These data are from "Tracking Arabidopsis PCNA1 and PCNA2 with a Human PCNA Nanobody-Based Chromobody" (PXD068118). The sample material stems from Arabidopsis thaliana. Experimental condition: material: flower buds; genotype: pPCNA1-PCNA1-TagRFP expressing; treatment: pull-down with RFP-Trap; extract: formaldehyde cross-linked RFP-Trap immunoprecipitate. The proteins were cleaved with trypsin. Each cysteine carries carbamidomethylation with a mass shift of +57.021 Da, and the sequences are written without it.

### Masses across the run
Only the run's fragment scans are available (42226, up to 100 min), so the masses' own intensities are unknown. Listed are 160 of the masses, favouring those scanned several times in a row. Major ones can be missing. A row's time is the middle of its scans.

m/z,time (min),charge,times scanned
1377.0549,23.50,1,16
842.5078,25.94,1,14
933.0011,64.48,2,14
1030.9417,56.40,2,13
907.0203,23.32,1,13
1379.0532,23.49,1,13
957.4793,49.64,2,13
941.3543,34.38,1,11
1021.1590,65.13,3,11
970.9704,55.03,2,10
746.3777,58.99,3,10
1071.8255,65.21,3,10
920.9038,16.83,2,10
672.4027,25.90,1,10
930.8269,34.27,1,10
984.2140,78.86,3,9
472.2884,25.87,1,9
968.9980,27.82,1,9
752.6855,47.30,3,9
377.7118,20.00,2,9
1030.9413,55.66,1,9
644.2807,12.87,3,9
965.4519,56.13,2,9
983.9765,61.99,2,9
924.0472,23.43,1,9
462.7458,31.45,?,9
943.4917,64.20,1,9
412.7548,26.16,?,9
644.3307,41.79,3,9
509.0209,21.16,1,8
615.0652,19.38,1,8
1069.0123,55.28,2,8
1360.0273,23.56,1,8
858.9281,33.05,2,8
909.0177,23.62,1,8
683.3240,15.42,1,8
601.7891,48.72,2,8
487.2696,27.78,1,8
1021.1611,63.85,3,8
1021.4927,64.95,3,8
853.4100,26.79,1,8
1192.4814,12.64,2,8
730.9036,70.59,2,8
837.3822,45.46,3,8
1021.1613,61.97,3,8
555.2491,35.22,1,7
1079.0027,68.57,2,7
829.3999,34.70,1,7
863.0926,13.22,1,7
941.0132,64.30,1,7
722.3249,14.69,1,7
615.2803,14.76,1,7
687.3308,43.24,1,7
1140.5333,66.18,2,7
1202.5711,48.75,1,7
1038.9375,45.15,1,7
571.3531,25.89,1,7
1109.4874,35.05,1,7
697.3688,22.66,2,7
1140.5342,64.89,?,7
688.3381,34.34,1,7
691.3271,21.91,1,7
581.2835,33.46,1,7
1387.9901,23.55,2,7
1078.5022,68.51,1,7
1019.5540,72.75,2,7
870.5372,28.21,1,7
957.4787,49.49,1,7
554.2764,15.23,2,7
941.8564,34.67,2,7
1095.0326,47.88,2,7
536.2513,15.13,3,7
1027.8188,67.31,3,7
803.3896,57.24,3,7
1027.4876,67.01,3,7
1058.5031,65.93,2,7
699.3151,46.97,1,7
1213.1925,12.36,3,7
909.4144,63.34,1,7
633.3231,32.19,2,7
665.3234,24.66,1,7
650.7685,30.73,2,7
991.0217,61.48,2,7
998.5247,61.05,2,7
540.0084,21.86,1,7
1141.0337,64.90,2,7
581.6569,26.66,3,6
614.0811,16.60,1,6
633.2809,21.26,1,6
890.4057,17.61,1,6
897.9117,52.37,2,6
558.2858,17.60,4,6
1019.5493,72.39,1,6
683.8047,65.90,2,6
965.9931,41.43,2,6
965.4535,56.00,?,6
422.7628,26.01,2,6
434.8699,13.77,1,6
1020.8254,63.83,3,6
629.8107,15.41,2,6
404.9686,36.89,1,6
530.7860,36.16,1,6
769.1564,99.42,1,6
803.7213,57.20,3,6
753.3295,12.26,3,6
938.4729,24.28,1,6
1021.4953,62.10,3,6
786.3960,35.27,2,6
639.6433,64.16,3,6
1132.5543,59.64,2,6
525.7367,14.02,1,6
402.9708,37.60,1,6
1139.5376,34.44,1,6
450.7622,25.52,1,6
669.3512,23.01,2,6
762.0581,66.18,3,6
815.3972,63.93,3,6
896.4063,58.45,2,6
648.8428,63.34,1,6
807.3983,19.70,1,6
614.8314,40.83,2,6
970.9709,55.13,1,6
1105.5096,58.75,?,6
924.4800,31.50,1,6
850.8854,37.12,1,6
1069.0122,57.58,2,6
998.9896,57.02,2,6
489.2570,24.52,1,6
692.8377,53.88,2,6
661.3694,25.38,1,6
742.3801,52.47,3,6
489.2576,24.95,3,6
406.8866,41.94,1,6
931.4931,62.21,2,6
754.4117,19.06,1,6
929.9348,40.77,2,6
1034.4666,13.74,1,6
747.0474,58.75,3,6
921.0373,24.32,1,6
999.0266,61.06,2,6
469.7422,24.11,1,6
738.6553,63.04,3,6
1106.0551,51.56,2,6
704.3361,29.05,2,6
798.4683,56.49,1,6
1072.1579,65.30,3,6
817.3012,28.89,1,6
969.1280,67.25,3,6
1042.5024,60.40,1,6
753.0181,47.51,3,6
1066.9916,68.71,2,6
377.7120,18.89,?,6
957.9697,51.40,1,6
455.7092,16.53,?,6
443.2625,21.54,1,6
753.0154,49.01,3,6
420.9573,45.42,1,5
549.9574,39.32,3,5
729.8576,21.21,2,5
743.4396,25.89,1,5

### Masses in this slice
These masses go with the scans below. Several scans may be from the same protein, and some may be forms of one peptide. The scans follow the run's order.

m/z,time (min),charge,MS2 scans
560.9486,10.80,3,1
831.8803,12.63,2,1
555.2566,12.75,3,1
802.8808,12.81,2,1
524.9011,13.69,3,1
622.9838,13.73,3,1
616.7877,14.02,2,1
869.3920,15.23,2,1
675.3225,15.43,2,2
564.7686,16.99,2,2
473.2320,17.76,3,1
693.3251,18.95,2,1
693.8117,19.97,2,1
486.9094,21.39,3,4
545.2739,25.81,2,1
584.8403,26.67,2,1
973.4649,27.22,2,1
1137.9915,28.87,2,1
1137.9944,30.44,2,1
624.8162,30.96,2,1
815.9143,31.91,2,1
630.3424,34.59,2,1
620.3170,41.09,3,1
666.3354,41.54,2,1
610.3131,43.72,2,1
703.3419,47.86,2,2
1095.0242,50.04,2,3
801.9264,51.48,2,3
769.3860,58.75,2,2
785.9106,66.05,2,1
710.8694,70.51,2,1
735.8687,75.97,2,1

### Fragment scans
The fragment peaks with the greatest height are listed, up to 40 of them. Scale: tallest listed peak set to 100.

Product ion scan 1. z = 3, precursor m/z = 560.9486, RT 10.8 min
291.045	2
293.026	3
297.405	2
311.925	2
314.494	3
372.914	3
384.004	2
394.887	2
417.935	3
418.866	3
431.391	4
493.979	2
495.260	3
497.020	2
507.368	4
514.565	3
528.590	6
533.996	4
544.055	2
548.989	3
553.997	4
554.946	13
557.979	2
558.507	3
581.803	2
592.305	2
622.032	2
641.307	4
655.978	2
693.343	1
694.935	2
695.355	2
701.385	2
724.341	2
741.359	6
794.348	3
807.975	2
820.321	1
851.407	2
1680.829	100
Top candidate: VTDEKKESATAESASK (prob. 90%)
From: YTH domain-containing protein ECT2 (ECT2, Q9LJE5)
Fragment matches: parent-H2O^3 = 554.946, y6 = 592.305, y7 = 693.343, b6 = 701.385, b14^2 = 724.341, y9 = 851.407, parent = 1680.829

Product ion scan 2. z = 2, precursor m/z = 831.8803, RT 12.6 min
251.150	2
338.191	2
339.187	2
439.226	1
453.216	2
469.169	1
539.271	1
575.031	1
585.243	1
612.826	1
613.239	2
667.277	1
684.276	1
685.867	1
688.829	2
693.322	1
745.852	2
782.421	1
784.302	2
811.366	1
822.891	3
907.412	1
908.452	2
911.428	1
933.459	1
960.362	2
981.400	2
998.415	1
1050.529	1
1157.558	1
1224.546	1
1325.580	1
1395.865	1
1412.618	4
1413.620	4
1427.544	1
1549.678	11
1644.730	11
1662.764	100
Top candidate: IHSDCAANQQVTYR (prob. 99%)
From: Desmoglein-1 (DSG1, Q02413, Homo sapiens), a common contaminant
Fragment matches: b2 = 251.150, y3 = 439.226, a5 = 585.243, b5 = 613.239, b6 = 684.276, y7 = 908.452, y9 = 1050.529, b11 = 1224.546, b12 = 1325.580, y12 = 1412.618, y12+i = 1413.620, y13 = 1549.678, parent = 1662.764

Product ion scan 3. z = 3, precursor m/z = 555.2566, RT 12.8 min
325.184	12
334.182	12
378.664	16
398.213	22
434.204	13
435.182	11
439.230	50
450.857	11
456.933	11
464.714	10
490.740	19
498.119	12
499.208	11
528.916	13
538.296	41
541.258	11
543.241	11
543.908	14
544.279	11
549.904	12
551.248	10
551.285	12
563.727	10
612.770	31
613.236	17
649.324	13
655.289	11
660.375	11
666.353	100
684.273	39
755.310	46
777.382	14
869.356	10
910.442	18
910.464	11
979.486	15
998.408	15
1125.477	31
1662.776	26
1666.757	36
Top candidate: IHSDCAANQQVTYR as its M+1 isotope (prob. 90%)
From: Desmoglein-1 (DSG1, Q02413, Homo sapiens), a common contaminant
Fragment matches: b8^2 = 435.182, y3 = 439.230, b9^2 = 499.208, y4 = 538.296, b11^2 = 612.770, b5 = 613.236, y5-NH3 = 649.324, y5 = 666.353, b6 = 684.273, b7 = 755.310, y6-NH3 = 777.382, b8 = 869.356, y8 = 979.486, b10 = 1125.477

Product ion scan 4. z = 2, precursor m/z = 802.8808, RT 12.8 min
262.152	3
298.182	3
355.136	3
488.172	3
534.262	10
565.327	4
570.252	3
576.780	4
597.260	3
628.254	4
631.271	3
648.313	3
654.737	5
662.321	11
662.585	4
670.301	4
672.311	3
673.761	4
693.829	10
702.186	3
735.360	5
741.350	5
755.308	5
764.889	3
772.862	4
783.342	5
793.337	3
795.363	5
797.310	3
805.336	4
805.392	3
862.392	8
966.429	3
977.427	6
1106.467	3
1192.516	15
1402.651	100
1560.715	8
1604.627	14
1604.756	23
Top candidate: TTPISQDEAQGQSSR (prob. 99%)
From: DNA-directed RNA polymerase II subunit 2 (NRPB2, P38420)
Fragment matches: y2 = 262.152, y5 = 534.262, y6 = 662.321, int. PISQDE = 670.301, y8 = 862.392, y9 = 977.427, y11 = 1192.516, y13 = 1402.651, parent = 1604.756

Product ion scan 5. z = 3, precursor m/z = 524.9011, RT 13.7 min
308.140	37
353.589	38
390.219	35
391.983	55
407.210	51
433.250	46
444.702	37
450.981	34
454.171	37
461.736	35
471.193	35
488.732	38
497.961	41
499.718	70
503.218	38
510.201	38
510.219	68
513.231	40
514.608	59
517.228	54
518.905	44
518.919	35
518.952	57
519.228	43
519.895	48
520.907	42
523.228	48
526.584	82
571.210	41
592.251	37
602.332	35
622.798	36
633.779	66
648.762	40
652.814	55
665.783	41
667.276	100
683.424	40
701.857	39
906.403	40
Top candidate: NKPGGFSSMGSM[Oxidation]GSGR (prob. 60%)
From: Coatomer subunit delta (At5g05010, Q93Y22), if the peptide is right
Fragment matches: b9-H2O^2 = 444.702, b11-NH3^2 = 517.228, parent-H2O^3 = 518.905, parent-NH3^3 = 519.228, y5 = 523.228, y6-H2O = 592.251, y14-CH4SO^2 = 633.779, y14^2 = 665.783, y7 = 667.276, b9 = 906.403

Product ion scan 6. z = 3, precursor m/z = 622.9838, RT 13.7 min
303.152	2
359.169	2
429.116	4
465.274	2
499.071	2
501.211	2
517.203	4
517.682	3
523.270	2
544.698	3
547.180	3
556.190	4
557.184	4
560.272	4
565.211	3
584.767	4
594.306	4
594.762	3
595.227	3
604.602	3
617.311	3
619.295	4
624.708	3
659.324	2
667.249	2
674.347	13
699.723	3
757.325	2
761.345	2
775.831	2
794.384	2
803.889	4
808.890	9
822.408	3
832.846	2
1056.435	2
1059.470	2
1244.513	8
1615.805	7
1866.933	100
Top candidate: HITLENNENKPVTN[Deamidated]SR (prob. 35%)
From: YTH domain-containing protein ECT2 (ECT2, Q9LJE5) (or a close relative), if the peptide is right
Fragment matches: y3-H2O = 359.169, b4 = 465.274, y9^2 = 523.270, y5-NH3 = 560.272, parent-NH3^3 = 617.311, y6 = 674.347, b14-H2O^2 = 794.384, y14^2 = 808.890, b7 = 822.408, parent = 1866.933

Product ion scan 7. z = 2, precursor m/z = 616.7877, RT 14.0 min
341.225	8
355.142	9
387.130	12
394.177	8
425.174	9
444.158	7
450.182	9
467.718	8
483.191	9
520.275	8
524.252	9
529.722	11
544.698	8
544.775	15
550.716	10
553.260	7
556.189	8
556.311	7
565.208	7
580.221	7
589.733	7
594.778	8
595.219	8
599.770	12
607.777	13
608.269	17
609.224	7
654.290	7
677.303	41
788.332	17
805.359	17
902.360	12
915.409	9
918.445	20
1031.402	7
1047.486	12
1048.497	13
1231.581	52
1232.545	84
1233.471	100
Top candidate: GQELQNQMER (prob. 90%)
From: Uncharacterized protein (A0MEI5)
Fragment matches: y6-H2O^2 = 394.177, y8^2 = 524.252, parent-H2O^2 = 607.777, parent-NH3^2 = 608.269, y5 = 677.303, y6-NH3 = 788.332, y6 = 805.359, y7 = 918.445, y8 = 1047.486, y8+i = 1048.497

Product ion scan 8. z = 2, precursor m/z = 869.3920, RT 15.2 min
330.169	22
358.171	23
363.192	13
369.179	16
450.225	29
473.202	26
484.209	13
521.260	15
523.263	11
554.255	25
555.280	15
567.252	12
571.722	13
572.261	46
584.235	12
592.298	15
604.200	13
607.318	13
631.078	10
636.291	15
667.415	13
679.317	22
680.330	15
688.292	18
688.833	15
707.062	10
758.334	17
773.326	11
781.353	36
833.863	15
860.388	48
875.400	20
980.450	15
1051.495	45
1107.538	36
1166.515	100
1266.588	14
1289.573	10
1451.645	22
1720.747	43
Top candidate: ASQADVDASDVSAASESK (prob. 99%)
From: Spliceosome associated protein-like (F17L22.120, Q9SVT1)
Fragment matches: b4 = 358.171, y3 = 363.192, y4 = 450.225, b5 = 473.202, y5 = 521.260, b6-H2O = 554.255, b6 = 572.261, y6 = 592.298, y7 = 679.317, b8 = 758.334, y16-H2O^2 = 781.353, y17^2 = 833.863, parent-H2O^2 = 860.388, y9-H2O = 875.400, y10 = 980.450, y11 = 1051.495, y12 = 1166.515, y15 = 1451.645

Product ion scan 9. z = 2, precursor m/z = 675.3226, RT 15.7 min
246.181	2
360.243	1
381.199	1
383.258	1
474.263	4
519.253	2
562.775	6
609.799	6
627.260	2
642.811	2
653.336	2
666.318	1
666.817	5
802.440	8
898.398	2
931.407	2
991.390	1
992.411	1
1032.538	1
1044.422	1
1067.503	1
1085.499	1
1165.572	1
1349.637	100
Top candidate: MGETEKAEDALR (prob. 90%)
From: Pentatricopeptide repeat-containing protein At1g02150 (At1g02150, Q8LPS6)
Fragment matches: y4 = 474.263, y11^2 = 609.799, parent-H2O^2 = 666.318, parent-NH3^2 = 666.817, y7 = 802.440, b9 = 991.390, y9 = 1032.538, b10-H2O = 1044.422, parent = 1349.637

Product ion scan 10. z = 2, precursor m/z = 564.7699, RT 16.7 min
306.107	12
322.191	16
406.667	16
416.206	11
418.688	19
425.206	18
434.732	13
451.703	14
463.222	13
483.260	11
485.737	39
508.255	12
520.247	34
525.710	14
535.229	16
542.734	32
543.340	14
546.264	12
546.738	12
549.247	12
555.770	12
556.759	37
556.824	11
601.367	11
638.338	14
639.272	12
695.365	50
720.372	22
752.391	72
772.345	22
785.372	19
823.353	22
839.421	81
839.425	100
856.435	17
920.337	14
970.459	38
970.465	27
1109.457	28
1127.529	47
Top candidate: ASMSGYASGVAK (prob. 90%)
From: Subtilisin-like protease SBT1.6 (SBT1.6, O49607)
Fragment matches: y10^2 = 485.737, y11-H2O^2 = 520.247, parent-H2O^2 = 555.770, y7 = 695.365, y8 = 752.391, y9 = 839.425, y10 = 970.465

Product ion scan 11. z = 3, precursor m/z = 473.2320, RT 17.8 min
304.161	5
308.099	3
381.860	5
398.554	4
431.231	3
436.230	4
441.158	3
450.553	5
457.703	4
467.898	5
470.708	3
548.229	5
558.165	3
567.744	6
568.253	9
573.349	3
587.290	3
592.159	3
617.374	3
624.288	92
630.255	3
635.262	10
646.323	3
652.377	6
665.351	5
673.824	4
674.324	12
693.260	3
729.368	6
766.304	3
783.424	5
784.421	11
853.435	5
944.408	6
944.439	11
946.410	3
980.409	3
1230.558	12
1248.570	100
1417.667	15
Top candidate: AVLRPDMSEDER (prob. 99%)
From: Small ribosomal subunit protein bS6c (RPS6, Q8VY91)
Fragment matches: y2 = 304.161, y4 = 548.229, y9^2 = 567.744, y10^2 = 624.288, y5 = 635.262, b6 = 652.377, y11^2 = 673.824, y6 = 766.304, b7 = 783.424, parent = 1417.667

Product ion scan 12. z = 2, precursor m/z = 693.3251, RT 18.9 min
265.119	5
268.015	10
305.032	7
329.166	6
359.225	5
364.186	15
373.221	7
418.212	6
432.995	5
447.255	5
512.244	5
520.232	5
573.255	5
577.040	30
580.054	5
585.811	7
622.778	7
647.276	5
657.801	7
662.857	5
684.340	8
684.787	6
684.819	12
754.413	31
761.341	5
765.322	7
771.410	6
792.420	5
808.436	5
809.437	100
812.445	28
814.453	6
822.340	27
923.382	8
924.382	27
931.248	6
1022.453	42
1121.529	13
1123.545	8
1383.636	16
Top candidate: TYVVTGNMGSNDK (prob. 99%)
From: Desmoglein-1 (DSG1, Q02413, Homo sapiens), a common contaminant
Fragment matches: b2 = 265.119, b3 = 364.186, y5 = 520.232, parent-NH3^2 = 684.819, y7 = 765.322, y8 = 822.340, y9 = 923.382, y10 = 1022.453, y11 = 1121.529

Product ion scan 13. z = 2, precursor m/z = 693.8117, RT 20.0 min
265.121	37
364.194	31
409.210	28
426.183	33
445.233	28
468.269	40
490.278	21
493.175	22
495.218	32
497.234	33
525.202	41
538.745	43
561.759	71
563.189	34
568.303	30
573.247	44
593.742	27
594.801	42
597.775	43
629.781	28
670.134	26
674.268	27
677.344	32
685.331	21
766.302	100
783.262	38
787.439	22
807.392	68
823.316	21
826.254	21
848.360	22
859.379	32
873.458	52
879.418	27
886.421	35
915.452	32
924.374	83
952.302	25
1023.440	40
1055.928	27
Top candidate: TYVVTGNMGSN[Deamidated]DK (prob. 45%); TYVVTGN[Deamidated]MGSNDK (prob. 30%)
From: Desmoglein-1 (DSG1, Q02413, Homo sapiens), a common contaminant, if the peptide is right
Fragment matches (first sequence): b2 = 265.121, y11^2 = 561.759, y7 = 766.302, y8 = 823.316, y9 = 924.374, y10 = 1023.440

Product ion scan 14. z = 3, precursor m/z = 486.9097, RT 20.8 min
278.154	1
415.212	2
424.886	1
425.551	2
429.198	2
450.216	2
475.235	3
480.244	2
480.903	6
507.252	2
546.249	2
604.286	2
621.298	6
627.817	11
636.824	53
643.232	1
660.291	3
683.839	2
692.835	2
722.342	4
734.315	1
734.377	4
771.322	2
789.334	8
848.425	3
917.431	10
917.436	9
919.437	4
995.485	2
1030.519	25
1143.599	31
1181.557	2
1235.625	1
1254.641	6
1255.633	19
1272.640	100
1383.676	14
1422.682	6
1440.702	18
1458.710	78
Top candidate: unidentified

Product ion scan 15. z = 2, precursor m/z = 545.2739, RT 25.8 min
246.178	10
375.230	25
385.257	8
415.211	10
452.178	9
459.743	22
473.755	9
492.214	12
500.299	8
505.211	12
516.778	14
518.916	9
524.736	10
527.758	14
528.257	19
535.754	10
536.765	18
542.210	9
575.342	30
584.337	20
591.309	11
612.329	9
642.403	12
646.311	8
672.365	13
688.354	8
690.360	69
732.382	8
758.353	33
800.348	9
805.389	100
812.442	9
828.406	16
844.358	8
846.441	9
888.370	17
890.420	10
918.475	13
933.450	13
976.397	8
Top candidate: GNLDDSLEVK (prob. 99%)
From: YTH domain-containing protein ECT2 (ECT2, Q9LJE5)
Fragment matches: y2 = 246.178, y3 = 375.230, y8^2 = 459.743, parent-NH3^2 = 536.765, y5 = 575.342, y6-H2O = 672.365, y6 = 690.360, y7 = 805.389, b8 = 844.358, y8 = 918.475

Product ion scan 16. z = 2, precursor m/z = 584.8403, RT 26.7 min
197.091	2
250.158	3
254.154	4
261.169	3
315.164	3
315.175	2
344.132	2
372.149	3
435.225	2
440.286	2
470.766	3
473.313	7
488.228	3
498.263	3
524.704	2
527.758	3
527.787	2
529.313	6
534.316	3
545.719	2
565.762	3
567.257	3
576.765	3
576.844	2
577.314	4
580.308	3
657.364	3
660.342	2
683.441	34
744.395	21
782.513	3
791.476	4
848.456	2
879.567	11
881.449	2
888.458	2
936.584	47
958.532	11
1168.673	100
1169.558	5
Top candidate: TMGPVPLPTKK (prob. 99%)
From: Small ribosomal subunit protein uS10c (RPS10, Q9LK61)
Fragment matches: y8^2 = 440.286, y4 = 473.313, y10^2 = 534.316, y6 = 683.441, y7 = 782.513, y8 = 879.567, y9 = 936.584, parent = 1168.673

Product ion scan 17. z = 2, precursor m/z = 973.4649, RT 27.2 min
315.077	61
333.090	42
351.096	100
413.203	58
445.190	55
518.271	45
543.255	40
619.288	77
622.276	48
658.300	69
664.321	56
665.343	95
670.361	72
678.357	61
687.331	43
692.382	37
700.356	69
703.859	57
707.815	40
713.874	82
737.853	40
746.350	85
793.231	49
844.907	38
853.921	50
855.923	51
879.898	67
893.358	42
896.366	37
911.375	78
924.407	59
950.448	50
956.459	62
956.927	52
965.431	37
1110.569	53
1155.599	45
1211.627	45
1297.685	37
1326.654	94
Top candidate: VAEN[Deamidated]GSVAKPVTGDVVAN[Deamidated]GC (prob. 50%)
From: YTH domain-containing protein ECT2 (ECT2, Q9LJE5), if the peptide is right
Fragment matches: y3 = 351.096, b11-H2O^2 = 518.271, b7 = 658.300, y15^2 = 737.853, b18^2 = 855.923, y18-NH3^2 = 879.898, y9 = 893.358, b13 = 1211.627, b14 = 1326.654

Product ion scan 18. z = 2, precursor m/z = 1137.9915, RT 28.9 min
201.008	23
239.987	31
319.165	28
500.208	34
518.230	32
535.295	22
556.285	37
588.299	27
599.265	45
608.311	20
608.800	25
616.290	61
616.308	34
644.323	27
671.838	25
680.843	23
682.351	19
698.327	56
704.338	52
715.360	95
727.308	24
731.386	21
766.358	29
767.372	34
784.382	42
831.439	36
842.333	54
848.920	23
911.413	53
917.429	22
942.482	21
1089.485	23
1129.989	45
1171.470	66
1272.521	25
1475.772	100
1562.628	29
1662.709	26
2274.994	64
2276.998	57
Top candidate: ATTNEVVSNSTPMTN[Deamidated]GGYMN[Deamidated]GK (prob. 85%)
From: Biotin carboxyl carrier protein of acetyl-CoA carboxylase 2, chloroplastic (BCCP2, Q9LLC1)
Fragment matches: y3 = 319.165, a6 = 588.299, b6-NH3 = 599.265, b6 = 616.290, b7-NH3 = 698.327, b7 = 715.360, y7 = 727.308, b8-H2O = 784.382, y8 = 842.333, y11 = 1171.470, y12 = 1272.521, b17 = 1662.709, parent = 2274.994

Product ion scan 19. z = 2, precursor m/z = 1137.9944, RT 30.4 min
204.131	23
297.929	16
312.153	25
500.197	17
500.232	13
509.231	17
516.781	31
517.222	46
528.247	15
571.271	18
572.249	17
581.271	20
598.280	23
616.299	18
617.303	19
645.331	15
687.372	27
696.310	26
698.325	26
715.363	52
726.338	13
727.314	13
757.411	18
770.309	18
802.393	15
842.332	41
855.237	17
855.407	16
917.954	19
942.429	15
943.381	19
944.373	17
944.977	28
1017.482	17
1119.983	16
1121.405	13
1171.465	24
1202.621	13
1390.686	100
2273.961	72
The same precursor as scan 18, but 2 min later. Recurring here: that scan's b6, b7, y7, y8 and y11.
Top candidate: ATTNEVVSNSTPMTN[Deamidated]GGYMN[Deamidated]GK (prob. 85%)
From: Biotin carboxyl carrier protein of acetyl-CoA carboxylase 2, chloroplastic (BCCP2, Q9LLC1)
Fragment matches: y2 = 204.131, b5-NH3 = 500.197, b5 = 517.222, b6-H2O = 598.280, b6 = 616.299, b7-NH3 = 698.325, b7 = 715.363, y7 = 727.314, b8 = 802.393, y8 = 842.332, y9 = 943.381, y11 = 1171.465

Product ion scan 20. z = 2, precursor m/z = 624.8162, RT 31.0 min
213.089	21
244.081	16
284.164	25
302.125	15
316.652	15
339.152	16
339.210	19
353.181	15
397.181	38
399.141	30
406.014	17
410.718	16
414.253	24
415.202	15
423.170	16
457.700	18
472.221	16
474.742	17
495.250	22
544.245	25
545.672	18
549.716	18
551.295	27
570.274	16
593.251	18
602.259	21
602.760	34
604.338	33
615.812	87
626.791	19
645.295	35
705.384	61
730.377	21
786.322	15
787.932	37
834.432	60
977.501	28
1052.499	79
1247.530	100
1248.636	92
Top candidate: [Delta:H(2)C(2)]-LGSMETGTGLTR (prob. 35%)
From: Tripeptidyl-peptidase 2 (TPP2, F4JVN6), if the peptide is right
Fragment matches: b3 = 284.164, b4 = 415.202, b5 = 544.245, y6 = 604.338, parent-H2O^2 = 615.812, b6 = 645.295, y7 = 705.384, y8 = 834.432, y10 = 1052.499

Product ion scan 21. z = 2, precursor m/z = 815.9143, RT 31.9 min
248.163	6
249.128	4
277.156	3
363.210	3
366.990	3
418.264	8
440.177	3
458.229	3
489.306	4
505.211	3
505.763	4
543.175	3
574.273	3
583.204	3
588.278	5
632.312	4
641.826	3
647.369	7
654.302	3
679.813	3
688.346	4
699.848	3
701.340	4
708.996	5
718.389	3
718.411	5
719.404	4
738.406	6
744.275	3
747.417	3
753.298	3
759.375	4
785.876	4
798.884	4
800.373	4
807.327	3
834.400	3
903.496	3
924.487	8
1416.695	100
Top candidate: TLPADSNN[Deamidated]VASAAGITK (prob. 35%); TLPADSN[Deamidated]NVASAAGITK (prob. 30%)
From: YTH domain-containing protein ECT2 (ECT2, Q9LJE5), if the peptide is right
Fragment matches (first sequence): y2 = 248.163, y4 = 418.264, y5 = 489.306, y7 = 647.369, y15-H2O^2 = 699.848, y8 = 718.411, y15 = 1416.695

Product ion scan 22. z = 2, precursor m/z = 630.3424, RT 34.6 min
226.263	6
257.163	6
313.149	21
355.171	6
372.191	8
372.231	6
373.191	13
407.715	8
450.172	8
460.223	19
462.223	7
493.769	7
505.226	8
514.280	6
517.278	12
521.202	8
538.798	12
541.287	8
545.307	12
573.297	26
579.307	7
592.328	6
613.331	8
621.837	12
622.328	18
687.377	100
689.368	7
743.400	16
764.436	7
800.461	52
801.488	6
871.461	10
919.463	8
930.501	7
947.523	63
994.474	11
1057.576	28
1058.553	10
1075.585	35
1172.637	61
Top candidate: SPQFLGLQNQK (prob. 99%)
From: Subtilisin-like protease SBT1.6 (SBT1.6, O49607)
Fragment matches: b3 = 313.149, y3-NH3 = 372.191, b4 = 460.223, y4 = 517.278, a5 = 545.307, b5 = 573.297, y5-NH3 = 613.331, y6 = 687.377, b7 = 743.400, y7 = 800.461, b8 = 871.461, y8-NH3 = 930.501, y8 = 947.523, y9-NH3 = 1058.553, y9 = 1075.585, y10 = 1172.637

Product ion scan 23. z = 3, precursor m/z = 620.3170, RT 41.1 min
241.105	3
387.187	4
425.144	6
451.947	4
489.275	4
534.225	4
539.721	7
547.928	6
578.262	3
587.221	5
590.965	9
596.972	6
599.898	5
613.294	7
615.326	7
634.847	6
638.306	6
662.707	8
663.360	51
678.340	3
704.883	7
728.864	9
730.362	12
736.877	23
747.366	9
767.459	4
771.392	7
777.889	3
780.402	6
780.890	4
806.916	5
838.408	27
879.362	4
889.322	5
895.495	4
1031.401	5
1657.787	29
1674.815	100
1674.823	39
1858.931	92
Top candidate: ALN[Deamidated]SM[Oxidation]GQDLERPLELR (prob. 85%)
From: Desmoglein-1 (DSG1, Q02413, Homo sapiens), a common contaminant
Fragment matches: b4 = 387.187, b5 = 534.225, y10^2 = 634.847, y11^2 = 663.360, y12-CH4SO^2 = 704.883, y12^2 = 736.877, y13-H2O^2 = 771.392, y13^2 = 780.402, y7-NH3 = 895.495, y14-NH3 = 1657.787, y14 = 1674.815, parent = 1858.931

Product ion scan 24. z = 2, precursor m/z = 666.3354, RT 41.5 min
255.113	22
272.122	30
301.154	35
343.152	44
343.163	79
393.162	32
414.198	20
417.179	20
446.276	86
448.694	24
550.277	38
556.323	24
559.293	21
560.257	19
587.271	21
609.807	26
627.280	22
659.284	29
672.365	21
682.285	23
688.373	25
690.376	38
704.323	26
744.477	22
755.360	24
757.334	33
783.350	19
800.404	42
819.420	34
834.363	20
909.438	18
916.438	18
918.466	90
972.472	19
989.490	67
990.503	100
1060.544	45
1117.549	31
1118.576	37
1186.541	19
Top candidate: [Acetyl]-ATGAATENQWLK (prob. 99%)
From: Ribonuclease TUDOR 2 (TSN2, Q9FLT0)
Fragment matches: b3 = 272.122, b4 = 343.163, b5 = 414.198, y3 = 446.276, y10-H2O^2 = 550.277, y4-H2O = 556.323, y10^2 = 559.293, y11^2 = 609.807, y5 = 688.373, y6-NH3 = 800.404, y7 = 918.466, y8-NH3 = 972.472, y8 = 989.490, y9 = 1060.544, y10 = 1117.549

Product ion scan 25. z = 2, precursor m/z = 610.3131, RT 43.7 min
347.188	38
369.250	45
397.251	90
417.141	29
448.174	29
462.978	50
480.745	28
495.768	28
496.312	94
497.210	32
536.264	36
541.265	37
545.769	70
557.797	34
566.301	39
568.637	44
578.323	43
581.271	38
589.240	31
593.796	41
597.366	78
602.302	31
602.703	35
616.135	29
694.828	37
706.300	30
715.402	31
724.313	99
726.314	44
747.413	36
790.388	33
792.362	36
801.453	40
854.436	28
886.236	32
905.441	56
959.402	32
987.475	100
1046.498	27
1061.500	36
Top candidate: SPIVVTQM[Oxidation]DTL (prob. 90%)
From: Subtilisin-like protease SBT1.6 (SBT1.6, O49607)
Fragment matches: a4 = 369.250, b4 = 397.251, b5 = 496.312, b6 = 597.366, y6-H2O = 706.300, y6 = 724.313, b8-H2O = 854.436, y8-NH3 = 905.441, b9 = 987.475

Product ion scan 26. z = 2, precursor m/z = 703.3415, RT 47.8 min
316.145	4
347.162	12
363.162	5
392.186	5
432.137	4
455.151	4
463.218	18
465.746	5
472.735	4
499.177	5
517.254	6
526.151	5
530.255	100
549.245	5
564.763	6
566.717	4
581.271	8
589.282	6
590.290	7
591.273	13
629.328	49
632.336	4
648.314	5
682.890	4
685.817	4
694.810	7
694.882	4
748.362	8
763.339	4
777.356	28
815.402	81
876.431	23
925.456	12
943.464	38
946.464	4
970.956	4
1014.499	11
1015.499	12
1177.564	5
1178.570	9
Top candidate: DIYAQWVPEER (prob. 99%)
From: UDP-glucose 6-dehydrogenase 3 (UGD3, Q9LF33)
Fragment matches: b3 = 392.186, b4 = 463.218, y4 = 530.255, int. YAQW = 549.245, y9^2 = 589.282, b5 = 591.273, y5 = 629.328, b6 = 777.356, y6 = 815.402, b7 = 876.431, y7-H2O = 925.456, y7 = 943.464, y8 = 1014.499, y8+i = 1015.499, y9 = 1177.564

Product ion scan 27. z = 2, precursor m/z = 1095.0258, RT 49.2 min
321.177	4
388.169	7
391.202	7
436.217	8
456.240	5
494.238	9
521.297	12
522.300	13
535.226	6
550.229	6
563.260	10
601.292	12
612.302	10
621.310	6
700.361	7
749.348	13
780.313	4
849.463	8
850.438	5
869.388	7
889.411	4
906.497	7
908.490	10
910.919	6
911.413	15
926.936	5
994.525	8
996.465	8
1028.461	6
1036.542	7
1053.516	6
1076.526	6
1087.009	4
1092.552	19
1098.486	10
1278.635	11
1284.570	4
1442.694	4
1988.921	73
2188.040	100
Top candidate: no reliable match

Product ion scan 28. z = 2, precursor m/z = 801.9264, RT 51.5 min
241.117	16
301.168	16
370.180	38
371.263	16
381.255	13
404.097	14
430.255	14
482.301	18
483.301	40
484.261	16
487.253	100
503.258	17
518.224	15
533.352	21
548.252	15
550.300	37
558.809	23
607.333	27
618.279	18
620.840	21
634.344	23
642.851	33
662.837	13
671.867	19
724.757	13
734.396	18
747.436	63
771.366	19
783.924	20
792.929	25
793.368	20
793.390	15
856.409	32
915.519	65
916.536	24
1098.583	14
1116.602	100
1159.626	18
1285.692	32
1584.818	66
Top candidate: IPGLTPPAPASNPAGSGV (prob. 90%)
From: Tapetal oleosin GRP-19 (GRP19, Q42574)
Fragment matches: b4 = 381.255, b5 = 482.301, y6 = 487.253, b8 = 747.436, parent-H2O^2 = 792.929, y10 = 856.409, b10 = 915.519, b12-H2O = 1098.583, b12 = 1116.602

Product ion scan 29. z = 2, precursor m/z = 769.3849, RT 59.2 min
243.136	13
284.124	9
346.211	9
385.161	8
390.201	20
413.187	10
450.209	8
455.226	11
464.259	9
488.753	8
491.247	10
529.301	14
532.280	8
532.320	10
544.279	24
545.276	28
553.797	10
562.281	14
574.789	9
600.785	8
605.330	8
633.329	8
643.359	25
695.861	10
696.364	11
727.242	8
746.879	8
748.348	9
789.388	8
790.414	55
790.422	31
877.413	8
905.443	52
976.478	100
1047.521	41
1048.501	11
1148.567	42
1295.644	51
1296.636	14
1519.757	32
Top candidate: ELFTAADFNPVSAR (prob. 99%)
From: RRM domain-containing protein (AXX17_At2g31980, A0A178W0G5)
Fragment matches: b2 = 243.136, b3 = 390.201, y9^2 = 488.753, b4 = 491.247, y5 = 529.301, b5-H2O = 544.279, b5 = 562.281, y11^2 = 574.789, a6 = 605.330, b6 = 633.329, y6 = 643.359, y13-H2O^2 = 695.861, y13-NH3^2 = 696.364, b7 = 748.348, y7 = 790.422, b8-H2O = 877.413, y8 = 905.443, y9 = 976.478, y10 = 1047.521, y11 = 1148.567, y12 = 1295.644

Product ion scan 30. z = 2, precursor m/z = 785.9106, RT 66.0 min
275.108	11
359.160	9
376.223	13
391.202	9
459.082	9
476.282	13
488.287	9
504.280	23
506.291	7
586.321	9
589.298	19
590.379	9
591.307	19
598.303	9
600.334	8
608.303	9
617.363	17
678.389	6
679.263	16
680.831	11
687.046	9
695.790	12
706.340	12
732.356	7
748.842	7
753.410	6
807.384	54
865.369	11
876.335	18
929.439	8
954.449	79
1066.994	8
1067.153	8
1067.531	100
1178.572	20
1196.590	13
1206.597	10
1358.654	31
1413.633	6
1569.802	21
Top candidate: LVYQLFTDDLTSR (prob. 99%)
From: Tripeptidyl-peptidase 2 (TPP2, F4JVN6)
Fragment matches: b3 = 376.223, y4 = 476.282, b4 = 504.280, y10-H2O^2 = 589.298, y5 = 591.307, y10^2 = 598.303, b5-NH3 = 600.334, b5 = 617.363, y6 = 706.340, y7 = 807.384, y8 = 954.449, y9 = 1067.531, y10-NH3 = 1178.572, y11 = 1358.654

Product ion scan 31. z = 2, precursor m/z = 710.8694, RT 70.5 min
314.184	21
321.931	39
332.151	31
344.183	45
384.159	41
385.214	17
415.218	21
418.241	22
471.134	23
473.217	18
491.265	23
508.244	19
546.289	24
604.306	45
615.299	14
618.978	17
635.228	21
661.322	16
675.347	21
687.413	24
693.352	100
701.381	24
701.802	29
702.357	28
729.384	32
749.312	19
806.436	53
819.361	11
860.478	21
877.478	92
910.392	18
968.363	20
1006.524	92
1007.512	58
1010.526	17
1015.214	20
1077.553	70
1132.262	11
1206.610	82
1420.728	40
Top candidate: TLEAEALFEELR (prob. 99%)
From: Pentatricopeptide repeat-containing protein At5g42310, chloroplastic (CRP1, Q8L844)
Fragment matches: b3 = 344.183, b4 = 415.218, y4 = 546.289, b6 = 615.299, y5-H2O = 675.347, y5 = 693.352, parent-NH3^2 = 702.357, y6 = 806.436, y7 = 877.478, y8 = 1006.524, y9 = 1077.553, y10 = 1206.610, parent = 1420.728

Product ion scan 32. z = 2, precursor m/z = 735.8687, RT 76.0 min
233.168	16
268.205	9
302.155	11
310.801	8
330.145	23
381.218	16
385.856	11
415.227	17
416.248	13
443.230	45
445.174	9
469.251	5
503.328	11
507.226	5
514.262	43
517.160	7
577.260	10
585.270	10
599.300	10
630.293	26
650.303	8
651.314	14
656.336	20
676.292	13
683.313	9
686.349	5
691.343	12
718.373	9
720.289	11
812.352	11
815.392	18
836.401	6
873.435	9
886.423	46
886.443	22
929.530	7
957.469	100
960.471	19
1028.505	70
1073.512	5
Top candidate: [Gln->pyro-Glu]-QAFIAAAESFAAYK (prob. 99%)
From: Endochitinase At2g43610 (At2g43610, O22842)
Fragment matches: a3 = 302.155, b3 = 330.145, y3 = 381.218, b4 = 443.230, b5 = 514.262, b7 = 656.336, y6 = 686.349, y7 = 815.392, y8 = 886.423, y9 = 957.469, y10 = 1028.505

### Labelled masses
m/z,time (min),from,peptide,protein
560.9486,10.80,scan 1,VTDEKKESATAESASK,ECT2
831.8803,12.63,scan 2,IHSDCAANQQVTYR,"DSG1 of Homo sapiens, a contaminant"
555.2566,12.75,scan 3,IHSDCAANQQVTYR as its M+1 isotope,"DSG1 of Homo sapiens, a contaminant"
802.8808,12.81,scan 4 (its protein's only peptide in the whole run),TTPISQDEAQGQSSR,NRPB2 (rests on one peptide)
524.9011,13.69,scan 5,NKPGGFSSMGSM[Oxidation]GSGR (uncertain),"At5g05010, if the peptide is right"
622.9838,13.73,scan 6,HITLENNENKPVTN[Deamidated]SR (only a guess),"ECT2 (or a close relative), if the peptide is right"
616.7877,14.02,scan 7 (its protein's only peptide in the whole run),GQELQNQMER,Uncharacterized protein (A0MEI5) (rests on one peptide)
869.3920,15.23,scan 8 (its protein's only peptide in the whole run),ASQADVDASDVSAASESK,F17L22.120 (rests on one peptide)
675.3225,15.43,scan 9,MGETEKAEDALR,At1g02150
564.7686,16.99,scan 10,ASMSGYASGVAK,SBT1.6
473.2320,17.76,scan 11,AVLRPDMSEDER,RPS6
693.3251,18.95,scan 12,TYVVTGNMGSNDK,"DSG1 of Homo sapiens, a contaminant"
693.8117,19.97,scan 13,TYVVTGNMGSN[Deamidated]DK (only a guess),"DSG1 of Homo sapiens, a contaminant, if the peptide is right"
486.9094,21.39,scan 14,unlabelled,-
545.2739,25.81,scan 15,GNLDDSLEVK,ECT2
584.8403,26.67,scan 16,TMGPVPLPTKK,RPS10
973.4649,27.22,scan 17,VAEN[Deamidated]GSVAKPVTGDVVAN[Deamidated]GC (uncertain),"ECT2, if the peptide is right"
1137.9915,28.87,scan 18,ATTNEVVSNSTPMTN[Deamidated]GGYMN[Deamidated]GK,BCCP2
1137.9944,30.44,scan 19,ATTNEVVSNSTPMTN[Deamidated]GGYMN[Deamidated]GK,BCCP2
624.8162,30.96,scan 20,[Delta:H(2)C(2)]-LGSMETGTGLTR (only a guess),"TPP2, if the peptide is right"
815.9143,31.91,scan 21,TLPADSNN[Deamidated]VASAAGITK (only a guess),"ECT2, if the peptide is right"
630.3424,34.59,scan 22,SPQFLGLQNQK,SBT1.6
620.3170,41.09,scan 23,ALN[Deamidated]SM[Oxidation]GQDLERPLELR,"DSG1 of Homo sapiens, a contaminant"
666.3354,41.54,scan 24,[Acetyl]-ATGAATENQWLK,TSN2
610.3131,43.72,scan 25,SPIVVTQM[Oxidation]DTL,SBT1.6
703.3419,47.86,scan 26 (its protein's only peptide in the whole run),DIYAQWVPEER,UGD3 (rests on one peptide)
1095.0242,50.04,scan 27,unlabelled,-
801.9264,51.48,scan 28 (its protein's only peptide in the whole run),IPGLTPPAPASNPAGSGV,GRP19 (rests on one peptide)
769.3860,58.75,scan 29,ELFTAADFNPVSAR,RRM domain-containing protein (A0A178W0G5)
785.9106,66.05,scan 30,LVYQLFTDDLTSR,TPP2
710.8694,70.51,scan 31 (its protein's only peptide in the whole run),TLEAEALFEELR,CRP1 (rests on one peptide)
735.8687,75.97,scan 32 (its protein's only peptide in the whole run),[Gln->pyro-Glu]-QAFIAAAESFAAYK,At2g43610 (rests on one peptide)

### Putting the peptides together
- Scans 1 and 15: 2 peptides of YTH domain-containing protein ECT2 (ECT2, Q9LJE5). These scans cover residues 395-404 and 619-634 of its 667 residues. Scans 6, 17 and 21 may belong here too.
- Scans 2, 3, 12 and 23: 3 peptides of Desmoglein-1 (DSG1, Q02413, Homo sapiens), a common contaminant. These scans cover residues 73-86, 129-144 and 391-403 of its 1049 residues. Scan 13 may belong here too.
- Scans 10, 22 and 25: 3 peptides of Subtilisin-like protease SBT1.6 (SBT1.6, O49607). These scans cover residues 103-113, 221-232 and 754-764 of its 764 residues.